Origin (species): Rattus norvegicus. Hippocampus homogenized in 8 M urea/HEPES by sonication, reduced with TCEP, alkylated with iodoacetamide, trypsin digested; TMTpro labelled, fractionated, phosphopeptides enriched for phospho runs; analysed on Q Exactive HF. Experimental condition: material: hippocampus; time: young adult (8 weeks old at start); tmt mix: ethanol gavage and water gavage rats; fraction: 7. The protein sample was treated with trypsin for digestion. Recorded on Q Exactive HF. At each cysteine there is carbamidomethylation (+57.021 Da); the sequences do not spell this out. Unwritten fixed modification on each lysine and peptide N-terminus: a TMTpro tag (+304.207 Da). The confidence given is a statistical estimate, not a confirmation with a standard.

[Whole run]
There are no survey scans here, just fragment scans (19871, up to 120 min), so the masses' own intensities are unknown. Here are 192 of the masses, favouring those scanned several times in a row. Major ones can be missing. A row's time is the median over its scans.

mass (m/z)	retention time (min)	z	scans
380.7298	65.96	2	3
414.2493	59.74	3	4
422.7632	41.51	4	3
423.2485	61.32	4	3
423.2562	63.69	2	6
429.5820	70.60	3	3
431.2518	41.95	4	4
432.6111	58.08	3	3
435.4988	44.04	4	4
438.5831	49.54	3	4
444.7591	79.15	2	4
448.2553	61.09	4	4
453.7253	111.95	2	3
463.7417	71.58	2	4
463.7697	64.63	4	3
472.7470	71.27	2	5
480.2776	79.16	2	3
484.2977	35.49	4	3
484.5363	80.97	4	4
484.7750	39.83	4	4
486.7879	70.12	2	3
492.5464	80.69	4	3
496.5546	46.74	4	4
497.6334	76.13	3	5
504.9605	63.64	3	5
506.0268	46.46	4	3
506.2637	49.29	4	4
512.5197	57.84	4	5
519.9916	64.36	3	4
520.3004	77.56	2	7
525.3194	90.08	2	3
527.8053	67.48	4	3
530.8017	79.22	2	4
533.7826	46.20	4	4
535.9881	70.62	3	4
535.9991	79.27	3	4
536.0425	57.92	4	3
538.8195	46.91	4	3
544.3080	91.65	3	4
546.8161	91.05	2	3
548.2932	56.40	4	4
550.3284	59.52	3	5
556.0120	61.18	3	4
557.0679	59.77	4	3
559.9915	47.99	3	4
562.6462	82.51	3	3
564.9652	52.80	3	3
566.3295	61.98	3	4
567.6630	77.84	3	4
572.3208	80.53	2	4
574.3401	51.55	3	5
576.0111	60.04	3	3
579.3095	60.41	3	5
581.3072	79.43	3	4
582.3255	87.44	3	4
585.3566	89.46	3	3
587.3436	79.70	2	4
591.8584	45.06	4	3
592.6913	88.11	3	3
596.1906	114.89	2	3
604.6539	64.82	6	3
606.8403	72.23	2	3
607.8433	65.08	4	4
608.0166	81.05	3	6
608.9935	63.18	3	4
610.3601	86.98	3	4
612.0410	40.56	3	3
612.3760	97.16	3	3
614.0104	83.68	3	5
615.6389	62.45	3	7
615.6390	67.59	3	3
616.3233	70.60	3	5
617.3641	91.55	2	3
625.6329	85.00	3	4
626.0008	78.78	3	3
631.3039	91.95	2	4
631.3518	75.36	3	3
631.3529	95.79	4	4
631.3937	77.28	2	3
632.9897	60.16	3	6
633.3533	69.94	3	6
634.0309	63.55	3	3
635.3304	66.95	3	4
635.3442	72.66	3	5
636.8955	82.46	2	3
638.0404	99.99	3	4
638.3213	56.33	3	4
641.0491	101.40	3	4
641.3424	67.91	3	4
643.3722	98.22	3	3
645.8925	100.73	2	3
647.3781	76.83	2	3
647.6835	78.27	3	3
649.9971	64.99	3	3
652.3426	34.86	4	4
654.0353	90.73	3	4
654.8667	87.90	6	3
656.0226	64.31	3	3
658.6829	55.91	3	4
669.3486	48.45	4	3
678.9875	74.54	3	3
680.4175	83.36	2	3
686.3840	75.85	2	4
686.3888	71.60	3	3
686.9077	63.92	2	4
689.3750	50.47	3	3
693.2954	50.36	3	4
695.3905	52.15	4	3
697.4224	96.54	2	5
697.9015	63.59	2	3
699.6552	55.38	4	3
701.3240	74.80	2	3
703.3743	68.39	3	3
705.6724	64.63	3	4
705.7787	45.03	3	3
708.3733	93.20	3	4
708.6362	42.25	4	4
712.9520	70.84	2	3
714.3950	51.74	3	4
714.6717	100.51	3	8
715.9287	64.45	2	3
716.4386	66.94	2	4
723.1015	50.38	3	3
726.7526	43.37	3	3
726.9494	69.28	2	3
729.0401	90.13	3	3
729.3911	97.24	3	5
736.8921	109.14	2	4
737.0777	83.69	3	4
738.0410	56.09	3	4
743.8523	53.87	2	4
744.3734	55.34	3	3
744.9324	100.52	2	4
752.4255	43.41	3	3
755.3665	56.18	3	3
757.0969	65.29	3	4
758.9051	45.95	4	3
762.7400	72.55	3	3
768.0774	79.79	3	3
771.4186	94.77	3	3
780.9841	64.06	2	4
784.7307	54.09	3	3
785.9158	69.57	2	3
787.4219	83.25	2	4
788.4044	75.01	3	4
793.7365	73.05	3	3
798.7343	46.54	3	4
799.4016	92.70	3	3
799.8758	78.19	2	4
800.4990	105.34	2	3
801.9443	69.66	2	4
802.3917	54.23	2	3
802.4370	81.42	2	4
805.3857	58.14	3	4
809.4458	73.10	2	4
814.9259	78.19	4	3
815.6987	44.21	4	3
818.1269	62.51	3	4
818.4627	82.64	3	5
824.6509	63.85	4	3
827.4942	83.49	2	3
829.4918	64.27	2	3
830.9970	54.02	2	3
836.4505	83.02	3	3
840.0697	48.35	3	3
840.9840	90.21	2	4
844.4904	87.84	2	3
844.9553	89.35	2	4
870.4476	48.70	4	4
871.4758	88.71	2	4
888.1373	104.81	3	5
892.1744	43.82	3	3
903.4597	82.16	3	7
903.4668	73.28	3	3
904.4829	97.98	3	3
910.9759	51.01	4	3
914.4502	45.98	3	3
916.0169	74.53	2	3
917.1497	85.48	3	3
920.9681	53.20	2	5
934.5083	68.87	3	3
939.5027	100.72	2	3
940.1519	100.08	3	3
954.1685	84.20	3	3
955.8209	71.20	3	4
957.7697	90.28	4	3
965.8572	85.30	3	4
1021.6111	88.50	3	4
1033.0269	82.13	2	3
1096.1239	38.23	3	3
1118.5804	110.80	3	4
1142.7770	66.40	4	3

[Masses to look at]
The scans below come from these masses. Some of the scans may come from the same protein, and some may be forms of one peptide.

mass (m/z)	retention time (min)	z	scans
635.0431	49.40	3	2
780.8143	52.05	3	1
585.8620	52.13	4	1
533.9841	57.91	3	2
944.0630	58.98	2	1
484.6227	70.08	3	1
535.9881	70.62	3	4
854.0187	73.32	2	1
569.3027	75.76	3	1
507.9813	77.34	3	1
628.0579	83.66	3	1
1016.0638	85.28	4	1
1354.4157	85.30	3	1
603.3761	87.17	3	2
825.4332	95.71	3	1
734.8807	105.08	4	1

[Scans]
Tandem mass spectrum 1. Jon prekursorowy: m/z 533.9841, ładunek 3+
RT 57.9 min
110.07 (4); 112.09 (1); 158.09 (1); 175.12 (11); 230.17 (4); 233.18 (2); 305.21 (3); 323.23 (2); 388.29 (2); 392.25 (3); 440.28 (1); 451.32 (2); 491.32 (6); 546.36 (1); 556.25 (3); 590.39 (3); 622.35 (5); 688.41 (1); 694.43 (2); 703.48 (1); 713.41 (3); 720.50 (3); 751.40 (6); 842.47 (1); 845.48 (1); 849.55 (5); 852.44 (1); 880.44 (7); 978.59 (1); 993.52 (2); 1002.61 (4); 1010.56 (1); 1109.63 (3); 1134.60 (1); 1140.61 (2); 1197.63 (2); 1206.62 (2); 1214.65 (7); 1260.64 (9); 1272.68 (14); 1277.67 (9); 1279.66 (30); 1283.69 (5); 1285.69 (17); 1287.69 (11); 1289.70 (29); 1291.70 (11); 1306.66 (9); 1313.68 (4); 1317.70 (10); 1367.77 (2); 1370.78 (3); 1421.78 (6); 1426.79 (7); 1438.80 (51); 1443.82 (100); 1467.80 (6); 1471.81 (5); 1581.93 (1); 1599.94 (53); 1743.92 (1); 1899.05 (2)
First choice: SVMEELKR
Reliability: 90%
Not ruled out: none in contention
Source protein: Protein mago nashi homolog (Magoh, Q27W02)
Peaks accounted for:
- 175.12: y1+
- 720.50: y3+
- 849.55: y4+
- 978.59: y5+
- 1109.63: y6+
- 392.25: b1+
- 491.32: b2+
- 622.35: b3+
- 751.40: b4+
- 880.44: b5+
- 993.52: b6+
- 158.09: y1-NH3+
- 590.39: y2-NH3+
- 703.48: y3-NH3+
- 852.44: a5+
- 1599.94: precursor+
- 112.09: immonium R-NH3
- 305.21: whole tag

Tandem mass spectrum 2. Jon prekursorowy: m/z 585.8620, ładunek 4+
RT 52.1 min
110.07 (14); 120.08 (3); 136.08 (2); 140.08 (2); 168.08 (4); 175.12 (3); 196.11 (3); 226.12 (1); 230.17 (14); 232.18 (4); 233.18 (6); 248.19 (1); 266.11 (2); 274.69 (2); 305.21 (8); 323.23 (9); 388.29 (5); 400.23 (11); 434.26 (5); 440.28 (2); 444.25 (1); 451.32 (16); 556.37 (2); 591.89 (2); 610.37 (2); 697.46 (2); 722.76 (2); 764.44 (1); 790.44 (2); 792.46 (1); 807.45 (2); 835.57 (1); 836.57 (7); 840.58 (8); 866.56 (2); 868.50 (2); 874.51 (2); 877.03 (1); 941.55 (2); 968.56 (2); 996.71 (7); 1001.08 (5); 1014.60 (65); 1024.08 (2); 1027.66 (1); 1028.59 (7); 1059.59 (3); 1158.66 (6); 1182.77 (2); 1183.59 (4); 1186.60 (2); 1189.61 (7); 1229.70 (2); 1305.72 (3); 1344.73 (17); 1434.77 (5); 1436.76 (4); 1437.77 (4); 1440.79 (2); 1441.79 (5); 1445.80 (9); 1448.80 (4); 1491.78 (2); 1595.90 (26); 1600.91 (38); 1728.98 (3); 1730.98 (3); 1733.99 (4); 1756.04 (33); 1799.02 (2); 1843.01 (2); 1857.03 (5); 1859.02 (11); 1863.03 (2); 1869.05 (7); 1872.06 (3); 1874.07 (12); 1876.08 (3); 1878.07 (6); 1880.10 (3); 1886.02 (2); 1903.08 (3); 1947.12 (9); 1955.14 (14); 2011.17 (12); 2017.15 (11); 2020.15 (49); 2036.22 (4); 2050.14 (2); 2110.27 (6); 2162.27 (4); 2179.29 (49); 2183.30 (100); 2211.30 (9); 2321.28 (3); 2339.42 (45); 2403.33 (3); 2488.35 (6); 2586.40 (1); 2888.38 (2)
First choice: EKYEADLKK
Reliability: 90%
Not ruled out: none in contention
Source protein: CCR4-NOT transcription complex, subunit 3 (Cnot3, D3ZUV9)
Peaks accounted for:
- 451.32: y1+
- 996.71: y3+
- 556.37: y4++
- 1182.77: y5+
- 591.89: y5++
- 434.26: b1+
- 866.56: b2+
- 1158.66: b4+
- 1229.70: b5+
- 1344.73: b6+
- 1440.79: b7-NH3+
- 136.08: immonium Y
- 305.21: whole tag

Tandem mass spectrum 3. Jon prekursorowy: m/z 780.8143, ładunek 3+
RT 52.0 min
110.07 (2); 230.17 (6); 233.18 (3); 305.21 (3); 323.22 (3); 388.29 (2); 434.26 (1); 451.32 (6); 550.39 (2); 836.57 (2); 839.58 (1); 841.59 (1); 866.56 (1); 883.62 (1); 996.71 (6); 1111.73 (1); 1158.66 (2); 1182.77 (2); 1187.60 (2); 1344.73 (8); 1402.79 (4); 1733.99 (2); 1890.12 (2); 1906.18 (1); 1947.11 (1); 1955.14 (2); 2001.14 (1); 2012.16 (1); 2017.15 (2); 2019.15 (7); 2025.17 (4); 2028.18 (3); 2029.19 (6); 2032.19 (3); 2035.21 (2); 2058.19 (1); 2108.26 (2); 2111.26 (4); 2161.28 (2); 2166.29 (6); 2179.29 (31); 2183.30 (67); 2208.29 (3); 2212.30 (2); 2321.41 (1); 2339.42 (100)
The same neutral mass as scan 2, at another charge and at about the same time. The peaks in common include scan 2's b1+, b2+, b4+, b6+, y1+, y3+ and y5+.
First choice: EKYEADLKK
Reliability: 90%
Not ruled out: none in contention
Source protein: CCR4-NOT transcription complex, subunit 3 (Cnot3, D3ZUV9)
Peaks accounted for:
- 451.32: y1+
- 883.62: y2+
- 996.71: y3+
- 1111.73: y4+
- 1182.77: y5+
- 434.26: b1+
- 866.56: b2+
- 1158.66: b4+
- 1344.73: b6+
- 1890.12: b8+
- 305.21: whole tag

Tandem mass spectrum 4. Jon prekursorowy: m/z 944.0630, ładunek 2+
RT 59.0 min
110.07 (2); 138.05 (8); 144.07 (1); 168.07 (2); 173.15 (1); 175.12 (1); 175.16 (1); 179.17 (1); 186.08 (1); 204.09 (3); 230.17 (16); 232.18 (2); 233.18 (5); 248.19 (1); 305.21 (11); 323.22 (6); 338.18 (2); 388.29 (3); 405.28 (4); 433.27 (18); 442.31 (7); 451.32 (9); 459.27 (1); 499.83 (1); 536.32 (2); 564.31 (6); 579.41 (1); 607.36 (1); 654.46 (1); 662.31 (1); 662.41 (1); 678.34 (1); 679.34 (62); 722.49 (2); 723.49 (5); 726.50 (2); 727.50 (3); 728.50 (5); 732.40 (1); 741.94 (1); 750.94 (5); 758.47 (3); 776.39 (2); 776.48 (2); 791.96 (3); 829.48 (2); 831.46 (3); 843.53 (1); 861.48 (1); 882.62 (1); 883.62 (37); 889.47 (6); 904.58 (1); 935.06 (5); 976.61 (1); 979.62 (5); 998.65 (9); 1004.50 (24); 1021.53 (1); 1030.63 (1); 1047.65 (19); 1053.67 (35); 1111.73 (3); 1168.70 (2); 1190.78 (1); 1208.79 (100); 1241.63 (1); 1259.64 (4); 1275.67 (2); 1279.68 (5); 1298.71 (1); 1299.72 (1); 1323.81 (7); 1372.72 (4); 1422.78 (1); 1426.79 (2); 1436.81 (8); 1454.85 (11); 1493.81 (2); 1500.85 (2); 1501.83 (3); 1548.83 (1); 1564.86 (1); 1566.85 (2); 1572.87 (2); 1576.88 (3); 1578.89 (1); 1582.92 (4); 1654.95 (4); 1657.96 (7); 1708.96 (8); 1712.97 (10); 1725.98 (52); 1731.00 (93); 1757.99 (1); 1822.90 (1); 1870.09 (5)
First choice: QMDPLDKK
Reliability: 99%
Not ruled out: none in contention
Source protein: Disks large-associated protein 1 (Dlgap1, P97836)
Peaks accounted for:
- 451.32: y1+
- 883.62: y2+
- 998.65: y3+
- 1111.73: y4+
- 1208.79: y5+
- 1323.81: y6+
- 662.41: y6++
- 1454.85: y7+
- 433.27: b1+
- 564.31: b2+
- 679.34: b3+
- 776.39: b4+
- 889.47: b5+
- 1004.50: b6+
- 1436.81: b7+
- 1190.78: y5-H2O+
- 662.31: b3-NH3+
- 405.28: a1+
- 536.32: a2+
- 861.48: a5+
- 935.06: precursor-H2O++
- 758.47: int(PLDK)
- 305.21: whole tag

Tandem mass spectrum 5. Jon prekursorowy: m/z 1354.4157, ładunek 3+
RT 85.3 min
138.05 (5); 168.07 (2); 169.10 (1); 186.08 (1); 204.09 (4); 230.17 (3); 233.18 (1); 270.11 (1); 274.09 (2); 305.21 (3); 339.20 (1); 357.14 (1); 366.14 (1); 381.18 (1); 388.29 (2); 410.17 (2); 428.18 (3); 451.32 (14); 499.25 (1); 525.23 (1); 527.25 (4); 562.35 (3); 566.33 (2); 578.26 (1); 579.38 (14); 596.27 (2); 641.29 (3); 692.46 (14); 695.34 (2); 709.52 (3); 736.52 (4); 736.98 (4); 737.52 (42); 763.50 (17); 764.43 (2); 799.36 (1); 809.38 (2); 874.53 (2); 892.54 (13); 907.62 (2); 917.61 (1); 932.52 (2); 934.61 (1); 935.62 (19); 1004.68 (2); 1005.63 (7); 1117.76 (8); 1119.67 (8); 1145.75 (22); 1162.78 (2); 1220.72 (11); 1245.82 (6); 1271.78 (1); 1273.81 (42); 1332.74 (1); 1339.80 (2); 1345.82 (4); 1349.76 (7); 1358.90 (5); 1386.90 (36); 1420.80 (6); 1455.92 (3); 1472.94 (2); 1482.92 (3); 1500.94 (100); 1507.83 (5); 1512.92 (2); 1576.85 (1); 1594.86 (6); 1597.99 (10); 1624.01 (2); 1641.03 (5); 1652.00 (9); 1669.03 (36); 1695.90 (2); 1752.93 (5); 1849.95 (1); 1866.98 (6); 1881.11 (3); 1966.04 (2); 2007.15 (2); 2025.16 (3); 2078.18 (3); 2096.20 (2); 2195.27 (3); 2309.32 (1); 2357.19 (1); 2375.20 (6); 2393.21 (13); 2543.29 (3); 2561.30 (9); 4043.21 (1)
First choice: KPTPIQLNPAPDGSAVNGTSSAETNLEALQK
Reliability: 99%
Not ruled out: none in contention
Source protein: Dual specificity mitogen-activated protein kinase kinase 1 (Map2k1, Q01986)
Peaks accounted for:
- 451.32: y1+
- 579.38: y2+
- 692.46: y3+
- 763.50: y4+
- 892.54: y5+
- 1005.63: y6+
- 1119.67: y7+
- 1220.72: y8+
- 1349.76: y9+
- 1420.80: y10+
- 1507.83: y11+
- 1594.86: y12+
- 1695.90: y13+
- 1752.93: y14+
- 1866.98: y15+
- 1966.04: y16+
- 2393.21: y21+
- 2561.30: y23+
- 737.52: b1+
- 935.62: b3+
- 1145.75: b5+
- 1273.81: b6+
- 1386.90: b7+
- 1500.94: b8+
- 1597.99: b9+
- 1669.03: b10+
- 1881.11: b12+
- 2025.16: b14+
- 2096.20: b15+
- 2195.27: b16+
- 2309.32: b17+
- 562.35: y2-NH3+
- 874.53: y5-H2O+
- 1332.74: y9-NH3+
- 1576.85: y12-H2O+
- 1849.95: y15-NH3+
- 2375.20: y21-H2O+
- 2543.29: y23-H2O+
- 917.61: b3-H2O+
- 1652.00: b10-NH3+
- 2007.15: b14-H2O+
- 2078.18: b15-H2O+
- 709.52: a1+
- 907.62: a3+
- 1117.76: a5+
- 1245.82: a6+
- 1358.90: a7+
- 1472.94: a8+
- 1641.03: a10+
- 169.10: int(PA)
- 270.11: int(PDG)
- 339.20: int(PIQ)
- 357.14: int(PDGS)
- 381.18: int(PAPD)
- 428.18: int(PDGSA)
- 525.23: int(PAPDGS)
- 527.25: int(PDGSAV)
- 566.33: int(PIQLN)
- 305.21: whole tag

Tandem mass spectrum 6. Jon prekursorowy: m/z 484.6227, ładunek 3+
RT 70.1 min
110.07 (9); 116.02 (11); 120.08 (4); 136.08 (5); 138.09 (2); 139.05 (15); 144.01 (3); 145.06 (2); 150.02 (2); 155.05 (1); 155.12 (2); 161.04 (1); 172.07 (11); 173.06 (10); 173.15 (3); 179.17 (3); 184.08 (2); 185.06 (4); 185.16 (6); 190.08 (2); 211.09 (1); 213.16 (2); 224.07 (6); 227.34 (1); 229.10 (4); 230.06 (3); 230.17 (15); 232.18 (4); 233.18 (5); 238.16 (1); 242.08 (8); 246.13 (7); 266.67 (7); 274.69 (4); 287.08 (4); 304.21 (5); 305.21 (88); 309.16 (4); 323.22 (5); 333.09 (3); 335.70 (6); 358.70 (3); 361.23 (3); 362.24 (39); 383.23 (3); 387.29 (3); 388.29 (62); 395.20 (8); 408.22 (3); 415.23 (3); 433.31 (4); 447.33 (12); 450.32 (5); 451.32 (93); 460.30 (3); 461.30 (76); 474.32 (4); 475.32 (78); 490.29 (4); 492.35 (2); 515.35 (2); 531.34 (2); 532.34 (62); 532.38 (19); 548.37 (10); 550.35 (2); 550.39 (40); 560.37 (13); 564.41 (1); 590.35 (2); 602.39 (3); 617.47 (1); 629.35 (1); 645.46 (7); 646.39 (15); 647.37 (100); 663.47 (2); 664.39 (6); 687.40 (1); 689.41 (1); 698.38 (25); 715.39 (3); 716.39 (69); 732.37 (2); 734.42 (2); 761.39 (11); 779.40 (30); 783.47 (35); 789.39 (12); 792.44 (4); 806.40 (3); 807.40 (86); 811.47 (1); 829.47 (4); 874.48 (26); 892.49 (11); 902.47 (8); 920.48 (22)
First choice: unassigned

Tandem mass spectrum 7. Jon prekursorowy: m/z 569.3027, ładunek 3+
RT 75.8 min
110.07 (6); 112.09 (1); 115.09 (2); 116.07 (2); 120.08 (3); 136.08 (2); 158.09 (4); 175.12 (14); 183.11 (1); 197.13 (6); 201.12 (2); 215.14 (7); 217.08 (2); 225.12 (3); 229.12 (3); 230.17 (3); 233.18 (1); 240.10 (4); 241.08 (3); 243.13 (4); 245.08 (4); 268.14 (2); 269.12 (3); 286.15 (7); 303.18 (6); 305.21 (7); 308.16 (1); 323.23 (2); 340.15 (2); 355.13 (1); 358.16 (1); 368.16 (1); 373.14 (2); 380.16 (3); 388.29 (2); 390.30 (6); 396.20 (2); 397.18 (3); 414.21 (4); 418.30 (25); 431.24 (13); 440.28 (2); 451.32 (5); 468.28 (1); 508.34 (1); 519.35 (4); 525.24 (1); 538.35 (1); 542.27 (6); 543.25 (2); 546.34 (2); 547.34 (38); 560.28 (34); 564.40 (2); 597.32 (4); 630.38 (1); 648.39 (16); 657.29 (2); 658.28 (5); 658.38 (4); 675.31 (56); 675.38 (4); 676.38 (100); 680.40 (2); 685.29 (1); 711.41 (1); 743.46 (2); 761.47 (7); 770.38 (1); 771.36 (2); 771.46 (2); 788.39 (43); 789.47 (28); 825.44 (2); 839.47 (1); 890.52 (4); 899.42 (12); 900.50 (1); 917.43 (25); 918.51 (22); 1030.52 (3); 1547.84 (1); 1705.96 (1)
First choice: LEELELDEQQR
Reliability: 99%
Not ruled out: none in contention
Source protein: Dual specificity mitogen-activated protein kinase kinase 1 (Map2k1, Q01986)
Peaks accounted for:
- 175.12: y1+
- 303.18: y2+
- 431.24: y3+
- 560.28: y4+
- 675.31: y5+
- 788.39: y6+
- 917.43: y7+
- 1030.52: y8+
- 418.30: b1+
- 547.34: b2+
- 676.38: b3+
- 789.47: b4+
- 918.51: b5+
- 158.09: y1-NH3+
- 286.15: y2-NH3+
- 414.21: y3-NH3+
- 542.27: y4-H2O+
- 543.25: y4-NH3+
- 657.29: y5-H2O+
- 658.28: y5-NH3+
- 770.38: y6-H2O+
- 771.36: y6-NH3+
- 899.42: y7-H2O+
- 658.38: b3-H2O+
- 771.46: b4-H2O+
- 900.50: b5-H2O+
- 390.30: a1+
- 519.35: a2+
- 648.39: a3+
- 761.47: a4+
- 890.52: a5+
- 201.12: int(LD-CO)
- 215.14: int(EL-CO)
- 217.08: int(DE-CO)
- 225.12: int(EL-H2O)
- 229.12: int(LD)
- 243.13: int(EL)
- 245.08: int(DE)
- 340.15: int(ELD-H2O)
- 355.13: int(DEQ-H2O)
- 358.16: int(ELD)
- 373.14: int(DEQ)
- 112.09: immonium R-NH3
- 305.21: whole tag

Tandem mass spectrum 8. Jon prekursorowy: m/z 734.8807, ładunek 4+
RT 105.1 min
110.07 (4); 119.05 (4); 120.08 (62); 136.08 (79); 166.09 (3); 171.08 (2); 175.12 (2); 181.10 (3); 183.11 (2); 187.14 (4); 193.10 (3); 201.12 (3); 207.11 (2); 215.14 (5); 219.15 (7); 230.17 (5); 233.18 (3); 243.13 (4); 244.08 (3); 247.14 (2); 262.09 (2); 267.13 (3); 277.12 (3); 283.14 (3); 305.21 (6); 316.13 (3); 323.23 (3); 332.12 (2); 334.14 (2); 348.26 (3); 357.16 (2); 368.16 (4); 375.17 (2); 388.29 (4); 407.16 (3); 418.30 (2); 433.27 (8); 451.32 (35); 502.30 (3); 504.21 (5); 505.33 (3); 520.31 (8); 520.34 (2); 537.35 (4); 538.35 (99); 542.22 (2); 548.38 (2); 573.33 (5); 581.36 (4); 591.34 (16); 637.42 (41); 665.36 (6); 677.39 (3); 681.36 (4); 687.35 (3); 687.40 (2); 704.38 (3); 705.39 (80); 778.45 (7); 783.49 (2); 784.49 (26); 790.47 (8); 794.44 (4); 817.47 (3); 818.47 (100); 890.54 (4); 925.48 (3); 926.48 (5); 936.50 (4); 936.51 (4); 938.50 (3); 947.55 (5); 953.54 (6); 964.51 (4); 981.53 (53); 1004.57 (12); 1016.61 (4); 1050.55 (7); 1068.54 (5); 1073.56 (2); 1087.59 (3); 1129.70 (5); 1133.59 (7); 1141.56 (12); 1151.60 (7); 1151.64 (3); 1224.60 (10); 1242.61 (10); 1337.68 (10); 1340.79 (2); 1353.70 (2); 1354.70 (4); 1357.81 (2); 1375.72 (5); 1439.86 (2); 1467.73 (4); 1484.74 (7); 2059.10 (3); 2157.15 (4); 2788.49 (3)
First choice: QSANLYCTLEVDSFGYFVSK
Reliability: 99%
Not ruled out: none in contention
Source protein: Active breakpoint cluster region-related protein (Abr, A0A0G2JTR4)
Peaks accounted for:
- 451.32: y1+
- 538.35: y2+
- 637.42: y3+
- 784.49: y4+
- 947.55: y5+
- 1004.57: y6+
- 1151.64: y7+
- 1353.70: y9+
- 433.27: b1+
- 520.31: b2+
- 591.34: b3+
- 705.39: b4+
- 818.47: b5+
- 981.53: b6+
- 1141.56: b7+
- 1242.61: b8+
- 1484.74: b10+
- 520.34: y2-H2O+
- 502.30: b2-H2O+
- 573.33: b3-H2O+
- 964.51: b6-NH3+
- 1224.60: b8-H2O+
- 1337.68: b9-H2O+
- 677.39: a4+
- 790.47: a5+
- 953.54: a6+
- 187.14: int(TL-CO)
- 215.14: int(TL)
- 219.15: int(FV-CO)
- 243.13: int(LE)
- 244.08: int(CT-H2O)
- 247.14: int(FV)
- 262.09: int(CT)
- 357.16: int(CTL-H2O)
- 368.16: int(FGY)
- 375.17: int(CTL)
- 407.16: int(DSFG)
- 504.21: int(CTLE)
- 120.08: immonium F
- 136.08: immonium Y
- 305.21: whole tag

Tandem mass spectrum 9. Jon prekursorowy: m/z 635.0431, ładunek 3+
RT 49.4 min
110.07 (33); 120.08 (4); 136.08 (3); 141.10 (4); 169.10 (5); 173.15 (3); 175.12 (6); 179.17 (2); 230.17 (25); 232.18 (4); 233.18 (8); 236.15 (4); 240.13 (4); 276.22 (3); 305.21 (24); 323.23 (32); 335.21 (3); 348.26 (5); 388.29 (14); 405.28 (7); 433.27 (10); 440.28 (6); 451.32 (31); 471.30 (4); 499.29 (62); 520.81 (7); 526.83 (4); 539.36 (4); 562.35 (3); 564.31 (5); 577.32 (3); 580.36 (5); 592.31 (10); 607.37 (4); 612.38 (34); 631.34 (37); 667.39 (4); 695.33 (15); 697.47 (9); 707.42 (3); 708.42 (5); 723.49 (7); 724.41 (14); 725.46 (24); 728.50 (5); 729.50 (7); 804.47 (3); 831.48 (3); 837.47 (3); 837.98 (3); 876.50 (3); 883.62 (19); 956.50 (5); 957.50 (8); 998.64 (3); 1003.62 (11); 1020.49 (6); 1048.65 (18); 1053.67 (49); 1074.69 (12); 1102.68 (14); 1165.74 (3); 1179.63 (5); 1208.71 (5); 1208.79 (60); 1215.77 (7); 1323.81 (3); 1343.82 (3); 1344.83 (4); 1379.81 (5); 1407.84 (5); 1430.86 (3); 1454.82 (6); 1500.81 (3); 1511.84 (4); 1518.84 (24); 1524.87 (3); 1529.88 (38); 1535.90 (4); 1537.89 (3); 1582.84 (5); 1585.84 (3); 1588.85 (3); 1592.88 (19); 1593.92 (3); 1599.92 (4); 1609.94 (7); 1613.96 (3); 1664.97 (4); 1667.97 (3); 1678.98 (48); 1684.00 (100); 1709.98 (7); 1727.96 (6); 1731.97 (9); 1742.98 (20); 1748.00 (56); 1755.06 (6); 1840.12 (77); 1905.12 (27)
Compared with scan 4, this peptide measures about 16.00 Da heavier. Recurring here: scan 4's b1+, y1+, y2+, y3+, y5+ and y6+. Moved by the same mass: that scan's b3+ to 695.33, b6+ to 1020.49.
First choice: QM[+15.9949]DPLDKK
Reliability: 90%
Not ruled out: none in contention
Source protein: Disks large-associated protein 1 (Dlgap1, P97836)
Peaks accounted for:
- 451.32: y1+
- 883.62: y2+
- 998.64: y3+
- 1208.79: y5+
- 1323.81: y6+
- 433.27: b1+
- 695.33: b3+
- 1020.49: b6+
- 631.34: b3-CH4SO+
- 956.50: b6-CH4SO+
- 405.28: a1+
- 305.21: whole tag

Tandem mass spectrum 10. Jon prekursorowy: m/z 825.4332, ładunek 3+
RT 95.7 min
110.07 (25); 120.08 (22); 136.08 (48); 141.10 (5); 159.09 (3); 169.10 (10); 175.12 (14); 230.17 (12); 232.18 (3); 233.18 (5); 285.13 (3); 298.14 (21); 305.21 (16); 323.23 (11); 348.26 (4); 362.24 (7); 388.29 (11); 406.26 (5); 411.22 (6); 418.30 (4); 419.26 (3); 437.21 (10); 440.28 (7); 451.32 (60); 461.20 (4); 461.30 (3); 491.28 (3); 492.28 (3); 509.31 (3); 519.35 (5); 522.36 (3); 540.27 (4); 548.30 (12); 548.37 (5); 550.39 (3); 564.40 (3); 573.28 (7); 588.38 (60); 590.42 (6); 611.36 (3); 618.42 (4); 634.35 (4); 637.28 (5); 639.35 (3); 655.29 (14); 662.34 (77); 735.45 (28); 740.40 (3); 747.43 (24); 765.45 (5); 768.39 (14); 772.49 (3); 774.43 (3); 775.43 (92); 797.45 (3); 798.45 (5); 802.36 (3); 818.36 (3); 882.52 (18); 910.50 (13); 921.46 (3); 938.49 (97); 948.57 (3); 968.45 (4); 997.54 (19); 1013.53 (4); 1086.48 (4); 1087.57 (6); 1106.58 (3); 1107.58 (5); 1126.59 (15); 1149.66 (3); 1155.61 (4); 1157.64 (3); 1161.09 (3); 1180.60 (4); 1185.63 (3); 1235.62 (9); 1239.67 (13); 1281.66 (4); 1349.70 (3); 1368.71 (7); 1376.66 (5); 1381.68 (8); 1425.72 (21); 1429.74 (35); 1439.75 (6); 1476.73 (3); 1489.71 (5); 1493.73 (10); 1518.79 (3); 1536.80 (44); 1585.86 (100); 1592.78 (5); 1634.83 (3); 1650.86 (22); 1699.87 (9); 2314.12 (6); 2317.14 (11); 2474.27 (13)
First choice: GGENIYPAELEDFFHK
Reliability: 99%
Not ruled out: none in contention
Source protein: Medium-chain acyl-CoA ligase ACSF2, mitochondrial (Acsf2, Q499N5)
Peaks accounted for:
- 451.32: y1+
- 588.38: y2+
- 735.45: y3+
- 882.52: y4+
- 997.54: y5+
- 1126.59: y6+
- 1239.67: y7+
- 1368.71: y8+
- 1439.75: y9+
- 1536.80: y10+
- 1699.87: y11+
- 362.24: b1+
- 419.26: b2+
- 548.30: b3+
- 662.34: b4+
- 775.43: b5+
- 938.49: b6+
- 1106.58: b8+
- 1235.62: b9+
- 1592.78: b12+
- 1518.79: y10-H2O+
- 921.46: b6-NH3+
- 634.35: a4+
- 747.43: a5+
- 910.50: a6+
- 141.10: int(PA-CO)
- 169.10: int(PA)
- 285.13: int(FH)
- 298.14: int(PAE)
- 411.22: int(PAEL)
- 461.20: int(YPAE)
- 540.27: int(PAELE)
- 655.29: int(PAELED)
- 110.07: immonium H
- 120.08: immonium F
- 136.08: immonium Y
- 305.21: whole tag

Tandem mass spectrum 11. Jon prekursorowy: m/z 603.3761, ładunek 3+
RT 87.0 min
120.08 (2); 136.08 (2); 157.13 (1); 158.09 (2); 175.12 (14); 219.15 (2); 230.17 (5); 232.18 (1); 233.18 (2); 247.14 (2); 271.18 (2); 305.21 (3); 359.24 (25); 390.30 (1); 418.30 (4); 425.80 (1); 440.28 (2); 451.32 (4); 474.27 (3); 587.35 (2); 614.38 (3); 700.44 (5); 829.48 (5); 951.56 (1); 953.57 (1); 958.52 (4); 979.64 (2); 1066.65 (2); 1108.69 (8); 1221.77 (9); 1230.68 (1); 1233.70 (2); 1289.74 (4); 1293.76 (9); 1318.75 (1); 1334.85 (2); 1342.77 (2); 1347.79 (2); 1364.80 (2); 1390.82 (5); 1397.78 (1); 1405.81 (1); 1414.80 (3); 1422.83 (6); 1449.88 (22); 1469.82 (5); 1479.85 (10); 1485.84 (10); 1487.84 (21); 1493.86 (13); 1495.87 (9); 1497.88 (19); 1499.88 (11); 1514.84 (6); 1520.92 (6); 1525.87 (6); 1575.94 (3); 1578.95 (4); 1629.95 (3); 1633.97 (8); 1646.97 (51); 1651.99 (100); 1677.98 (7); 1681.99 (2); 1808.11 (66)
First choice: LKEELIDAIR
Reliability: 99%
Not ruled out: none in contention
Source protein: ENAH, actin regulator (Enah, A0A8I6GMP8)
Peaks accounted for:
- 175.12: y1+
- 359.24: y3+
- 474.27: y4+
- 587.35: y5+
- 700.44: y6+
- 829.48: y7+
- 958.52: y8+
- 1390.82: y9+
- 418.30: b1+
- 425.80: b2++
- 979.64: b3+
- 1108.69: b4+
- 1221.77: b5+
- 1334.85: b6+
- 1449.88: b7+
- 1520.92: b8+
- 158.09: y1-NH3+
- 271.18: y2-NH3+
- 390.30: a1+
- 1808.11: precursor+
- 305.21: whole tag

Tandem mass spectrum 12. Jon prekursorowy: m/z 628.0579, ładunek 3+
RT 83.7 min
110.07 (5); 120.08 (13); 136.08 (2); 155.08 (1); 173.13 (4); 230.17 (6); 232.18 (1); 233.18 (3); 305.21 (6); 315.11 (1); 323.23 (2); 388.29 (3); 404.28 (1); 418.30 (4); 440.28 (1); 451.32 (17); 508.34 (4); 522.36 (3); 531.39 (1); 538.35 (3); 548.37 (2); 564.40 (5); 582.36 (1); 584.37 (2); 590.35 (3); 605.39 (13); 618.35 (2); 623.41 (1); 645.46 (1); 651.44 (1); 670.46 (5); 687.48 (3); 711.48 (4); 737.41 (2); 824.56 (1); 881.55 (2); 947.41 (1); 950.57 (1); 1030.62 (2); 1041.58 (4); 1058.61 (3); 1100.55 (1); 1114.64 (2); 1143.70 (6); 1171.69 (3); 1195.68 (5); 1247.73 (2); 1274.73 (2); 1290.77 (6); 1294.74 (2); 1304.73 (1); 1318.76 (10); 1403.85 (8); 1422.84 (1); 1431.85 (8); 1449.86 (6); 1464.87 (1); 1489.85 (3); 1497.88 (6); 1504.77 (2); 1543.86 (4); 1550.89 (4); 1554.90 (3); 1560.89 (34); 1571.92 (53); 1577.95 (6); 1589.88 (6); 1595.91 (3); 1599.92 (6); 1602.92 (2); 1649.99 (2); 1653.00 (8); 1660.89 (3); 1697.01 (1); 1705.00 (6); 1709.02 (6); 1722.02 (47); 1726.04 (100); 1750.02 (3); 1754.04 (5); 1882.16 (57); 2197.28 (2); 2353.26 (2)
First choice: ILRPGGCLFLK
Reliability: 99%
Not ruled out: none in contention
Source protein: Anamorsin (Ciapin1, Q5XID1)
Peaks accounted for:
- 451.32: y1+
- 564.40: y2+
- 711.48: y3+
- 824.56: y4+
- 1195.68: y8+
- 1464.87: y10+
- 418.30: b1+
- 531.39: b2+
- 687.48: b3+
- 1058.61: b7+
- 1171.69: b8+
- 1318.76: b9+
- 1431.85: b10+
- 670.46: b3-NH3+
- 881.55: b6-NH3+
- 1041.58: b7-NH3+
- 1030.62: a7+
- 1143.70: a8+
- 1290.77: a9+
- 1403.85: a10+
- 1882.16: precursor+
- 120.08: immonium F
- 305.21: whole tag

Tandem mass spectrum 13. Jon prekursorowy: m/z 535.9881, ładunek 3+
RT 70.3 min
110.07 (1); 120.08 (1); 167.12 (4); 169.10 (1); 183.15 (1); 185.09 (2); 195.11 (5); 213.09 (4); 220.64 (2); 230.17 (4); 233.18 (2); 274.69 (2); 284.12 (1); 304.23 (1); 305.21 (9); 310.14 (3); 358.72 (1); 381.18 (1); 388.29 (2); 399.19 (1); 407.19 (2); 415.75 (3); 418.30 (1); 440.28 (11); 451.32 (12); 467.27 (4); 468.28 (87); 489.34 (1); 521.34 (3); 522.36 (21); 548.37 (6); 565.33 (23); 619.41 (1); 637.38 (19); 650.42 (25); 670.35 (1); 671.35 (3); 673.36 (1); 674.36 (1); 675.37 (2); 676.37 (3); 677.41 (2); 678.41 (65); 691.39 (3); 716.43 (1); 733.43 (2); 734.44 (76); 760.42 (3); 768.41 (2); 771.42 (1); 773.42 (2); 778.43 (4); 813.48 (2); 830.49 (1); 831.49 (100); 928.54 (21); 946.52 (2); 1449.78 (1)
First choice: YPIPPPDAK
Reliability: 99%
Not ruled out: none in contention
Source protein: Dual specificity mitogen-activated protein kinase kinase 1 (Map2k1, Q01986) (or a close relative)
Peaks accounted for:
- 451.32: y1+
- 522.36: y2+
- 637.38: y3+
- 734.44: y4+
- 831.49: y5+
- 928.54: y6+
- 468.28: b1+
- 565.33: b2+
- 678.41: b3+
- 716.43: y4-H2O+
- 358.72: y4-H2O++
- 813.48: y5-H2O+
- 440.28: a1+
- 650.42: a3+
- 167.12: int(PP-CO)
- 185.09: int(PD-CO)
- 195.11: int(PP)
- 213.09: int(PD)
- 284.12: int(PDA)
- 310.14: int(PPD)
- 381.18: int(PPDA)
- 407.19: int(PPPD)
- 305.21: whole tag

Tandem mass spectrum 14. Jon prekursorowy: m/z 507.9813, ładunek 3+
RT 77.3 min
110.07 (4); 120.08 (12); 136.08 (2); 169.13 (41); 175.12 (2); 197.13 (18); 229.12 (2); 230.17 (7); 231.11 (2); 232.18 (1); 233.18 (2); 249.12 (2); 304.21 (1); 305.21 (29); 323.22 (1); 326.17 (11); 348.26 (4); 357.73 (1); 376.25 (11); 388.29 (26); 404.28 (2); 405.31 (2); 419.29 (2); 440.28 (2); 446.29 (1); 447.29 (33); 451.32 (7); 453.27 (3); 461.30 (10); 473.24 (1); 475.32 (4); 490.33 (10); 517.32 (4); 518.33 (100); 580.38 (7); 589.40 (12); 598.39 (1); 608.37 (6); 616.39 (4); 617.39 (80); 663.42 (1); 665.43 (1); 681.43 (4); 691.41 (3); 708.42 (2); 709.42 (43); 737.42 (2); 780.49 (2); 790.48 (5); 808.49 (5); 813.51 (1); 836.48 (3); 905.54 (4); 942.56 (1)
First choice: AAAVPVE[-18.0106]FK
Reliability: 80%
Not ruled out: another sequence or form (20%)
Source protein: Isocitrate dehydrogenase [NAD] subunit beta, mitochondrial (Idh3B, Q68FX0), if the peptide is right
Peaks accounted for:
- 451.32: y1+
- 598.39: y2+
- 709.42: y3+
- 808.49: y4+
- 905.54: y5+
- 453.27: y5++
- 376.25: b1+
- 447.29: b2+
- 518.33: b3+
- 617.39: b4+
- 813.51: b6+
- 580.38: y2-H2O+
- 691.41: y3-H2O+
- 790.48: y4-H2O+
- 348.26: a1+
- 419.29: a2+
- 490.33: a3+
- 589.40: a4+
- 169.13: int(VP-CO)
- 197.13: int(VP)
- 120.08: immonium F
- 305.21: whole tag

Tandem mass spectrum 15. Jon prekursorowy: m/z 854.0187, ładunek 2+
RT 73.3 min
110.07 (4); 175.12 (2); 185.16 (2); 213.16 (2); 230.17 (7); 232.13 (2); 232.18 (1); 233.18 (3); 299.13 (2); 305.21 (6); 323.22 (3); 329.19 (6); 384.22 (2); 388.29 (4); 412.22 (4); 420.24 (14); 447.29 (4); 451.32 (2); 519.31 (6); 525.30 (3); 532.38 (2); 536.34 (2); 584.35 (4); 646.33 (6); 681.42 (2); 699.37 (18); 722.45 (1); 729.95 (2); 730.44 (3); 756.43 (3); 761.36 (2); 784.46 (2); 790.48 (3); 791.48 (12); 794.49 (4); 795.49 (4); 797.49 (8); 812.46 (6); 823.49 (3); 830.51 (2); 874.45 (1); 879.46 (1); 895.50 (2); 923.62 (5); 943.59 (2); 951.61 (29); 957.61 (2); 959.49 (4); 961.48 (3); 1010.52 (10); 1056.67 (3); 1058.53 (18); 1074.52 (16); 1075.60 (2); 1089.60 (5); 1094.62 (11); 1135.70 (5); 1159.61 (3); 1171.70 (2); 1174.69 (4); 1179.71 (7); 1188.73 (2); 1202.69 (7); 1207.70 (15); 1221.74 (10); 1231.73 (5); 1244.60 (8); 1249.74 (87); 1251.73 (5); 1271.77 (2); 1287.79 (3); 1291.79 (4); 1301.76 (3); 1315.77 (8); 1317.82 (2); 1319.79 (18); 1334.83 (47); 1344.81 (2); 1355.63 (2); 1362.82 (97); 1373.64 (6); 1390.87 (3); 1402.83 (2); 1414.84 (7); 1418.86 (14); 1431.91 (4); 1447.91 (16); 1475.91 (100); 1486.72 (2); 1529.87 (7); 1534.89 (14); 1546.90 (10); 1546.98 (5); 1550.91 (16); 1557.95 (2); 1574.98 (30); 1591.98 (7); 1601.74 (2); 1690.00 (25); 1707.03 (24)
First choice: DVKPSNILVN
Reliability: 99%
Not ruled out: none in contention
Source protein: Dual specificity mitogen-activated protein kinase kinase 1 (Map2k1, Q01986) (or a close relative)
Peaks accounted for:
- 232.13: y2+
- 756.43: y7+
- 1188.73: y8+
- 1287.79: y9+
- 420.24: b1+
- 519.31: b2+
- 951.61: b3+
- 1135.70: b5+
- 1249.74: b6+
- 1362.82: b7+
- 1475.91: b8+
- 1574.98: b9+
- 1171.70: y8-NH3+
- 1231.73: b6-H2O+
- 1344.81: b7-H2O+
- 729.95: b8-NH3++
- 1557.95: b9-NH3+
- 923.62: a3+
- 1221.74: a6+
- 1334.83: a7+
- 1447.91: a8+
- 1546.98: a9+
- 1707.03: precursor+
- 185.16: int(LV-CO)
- 213.16: int(LV)
- 299.13: int(PSN)
- 412.22: int(PSNI)
- 525.30: int(PSNIL)
- 532.38: int(VK)
- 305.21: whole tag

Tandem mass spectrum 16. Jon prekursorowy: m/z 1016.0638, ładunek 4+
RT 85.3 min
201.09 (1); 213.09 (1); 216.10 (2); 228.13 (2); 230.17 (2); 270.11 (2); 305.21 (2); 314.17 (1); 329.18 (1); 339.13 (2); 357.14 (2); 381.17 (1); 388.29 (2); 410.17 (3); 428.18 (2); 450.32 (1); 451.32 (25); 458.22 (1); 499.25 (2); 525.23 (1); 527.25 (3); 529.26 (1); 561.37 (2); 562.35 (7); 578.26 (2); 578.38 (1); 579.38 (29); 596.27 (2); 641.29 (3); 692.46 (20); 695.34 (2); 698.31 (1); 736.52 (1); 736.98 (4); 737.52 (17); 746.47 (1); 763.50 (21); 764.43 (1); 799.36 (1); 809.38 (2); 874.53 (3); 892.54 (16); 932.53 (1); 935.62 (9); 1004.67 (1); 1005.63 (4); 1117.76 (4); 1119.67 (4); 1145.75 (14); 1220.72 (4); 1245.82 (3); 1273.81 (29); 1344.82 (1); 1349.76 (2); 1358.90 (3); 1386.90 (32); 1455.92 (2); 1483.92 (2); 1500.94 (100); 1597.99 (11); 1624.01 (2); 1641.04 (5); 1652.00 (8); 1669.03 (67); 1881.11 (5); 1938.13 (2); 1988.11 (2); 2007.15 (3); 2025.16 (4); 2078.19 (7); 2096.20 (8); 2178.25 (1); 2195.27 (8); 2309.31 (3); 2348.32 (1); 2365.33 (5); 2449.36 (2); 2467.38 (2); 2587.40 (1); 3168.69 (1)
Same neutral mass as scan 5, at another charge and at about the same time. Shared peaks include scan 5's y2+, y3+, y4+, y5+, y6+, y7+, y8+ and y9+.
First choice: KPTPIQLNPAPDGSAVNGTSSAETNLEALQK
Reliability: 99%
Not ruled out: none in contention
Source protein: Dual specificity mitogen-activated protein kinase kinase 1 (Map2k1, Q01986)
Peaks accounted for:
- 451.32: y1+
- 579.38: y2+
- 692.46: y3+
- 763.50: y4+
- 892.54: y5+
- 1005.63: y6+
- 1119.67: y7+
- 1220.72: y8+
- 1349.76: y9+
- 737.52: b1+
- 935.62: b3+
- 1145.75: b5+
- 1273.81: b6+
- 1386.90: b7+
- 1500.94: b8+
- 1597.99: b9+
- 1669.03: b10+
- 1881.11: b12+
- 1938.13: b13+
- 2025.16: b14+
- 2096.20: b15+
- 2195.27: b16+
- 2309.31: b17+
- 2467.38: b19+
- 561.37: y2-H2O+
- 562.35: y2-NH3+
- 746.47: y4-NH3+
- 874.53: y5-H2O+
- 1483.92: b8-NH3+
- 1652.00: b10-NH3+
- 2007.15: b14-H2O+
- 2078.19: b15-H2O+
- 2178.25: b16-NH3+
- 2348.32: b18-H2O+
- 2449.36: b19-H2O+
- 1117.76: a5+
- 1245.82: a6+
- 1358.90: a7+
- 1641.04: a10+
- 201.09: int(AE)
- 213.09: int(PD)
- 216.10: int(TN)
- 228.13: int(LN)
- 270.11: int(PDG)
- 314.17: int(LEA)
- 329.18: int(TNL)
- 357.14: int(PDGS)
- 381.17: int(PAPD)
- 428.18: int(PDGSA)
- 458.22: int(ETNL)
- 525.23: int(PAPDGS)
- 527.25: int(PDGSAV)
- 305.21: whole tag

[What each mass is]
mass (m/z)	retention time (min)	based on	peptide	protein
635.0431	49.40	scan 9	QM[+15.9949]DPLDKK	Dlgap1
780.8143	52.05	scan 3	EKYEADLKK	Cnot3
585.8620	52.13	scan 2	EKYEADLKK	Cnot3
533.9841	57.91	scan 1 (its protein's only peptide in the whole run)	SVMEELKR	Magoh (rests on one peptide)
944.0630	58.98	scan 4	QMDPLDKK	Dlgap1
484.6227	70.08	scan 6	no label	-
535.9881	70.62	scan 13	YPIPPPDAK	Map2k1 (or a close relative)
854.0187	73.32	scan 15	DVKPSNILVN	Map2k1 (or a close relative)
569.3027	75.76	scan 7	LEELELDEQQR	Map2k1
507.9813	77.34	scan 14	AAAVPVE[-18.0106]FK (uncertain)	Idh3B, if the peptide is right
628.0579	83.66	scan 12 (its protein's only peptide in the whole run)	ILRPGGCLFLK	Ciapin1 (rests on one peptide)
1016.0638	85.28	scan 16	KPTPIQLNPAPDGSAVNGTSSAETNLEALQK	Map2k1
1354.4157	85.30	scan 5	KPTPIQLNPAPDGSAVNGTSSAETNLEALQK	Map2k1
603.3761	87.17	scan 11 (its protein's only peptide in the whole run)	LKEELIDAIR	Enah (rests on one peptide)
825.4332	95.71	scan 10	GGENIYPAELEDFFHK	Acsf2
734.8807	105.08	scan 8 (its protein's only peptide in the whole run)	QSANLYCTLEVDSFGYFVSK	Abr (rests on one peptide)

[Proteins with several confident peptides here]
- Scans 5, 7, 13, 15 and 16: 4 peptides of Dual specificity mitogen-activated protein kinase kinase 1 (Map2k1, Q01986). These scans cover residues 5-35, 37-47, 190-199 and 261-269 of its 393 residues. 2 of the peptides could also come from a close relative.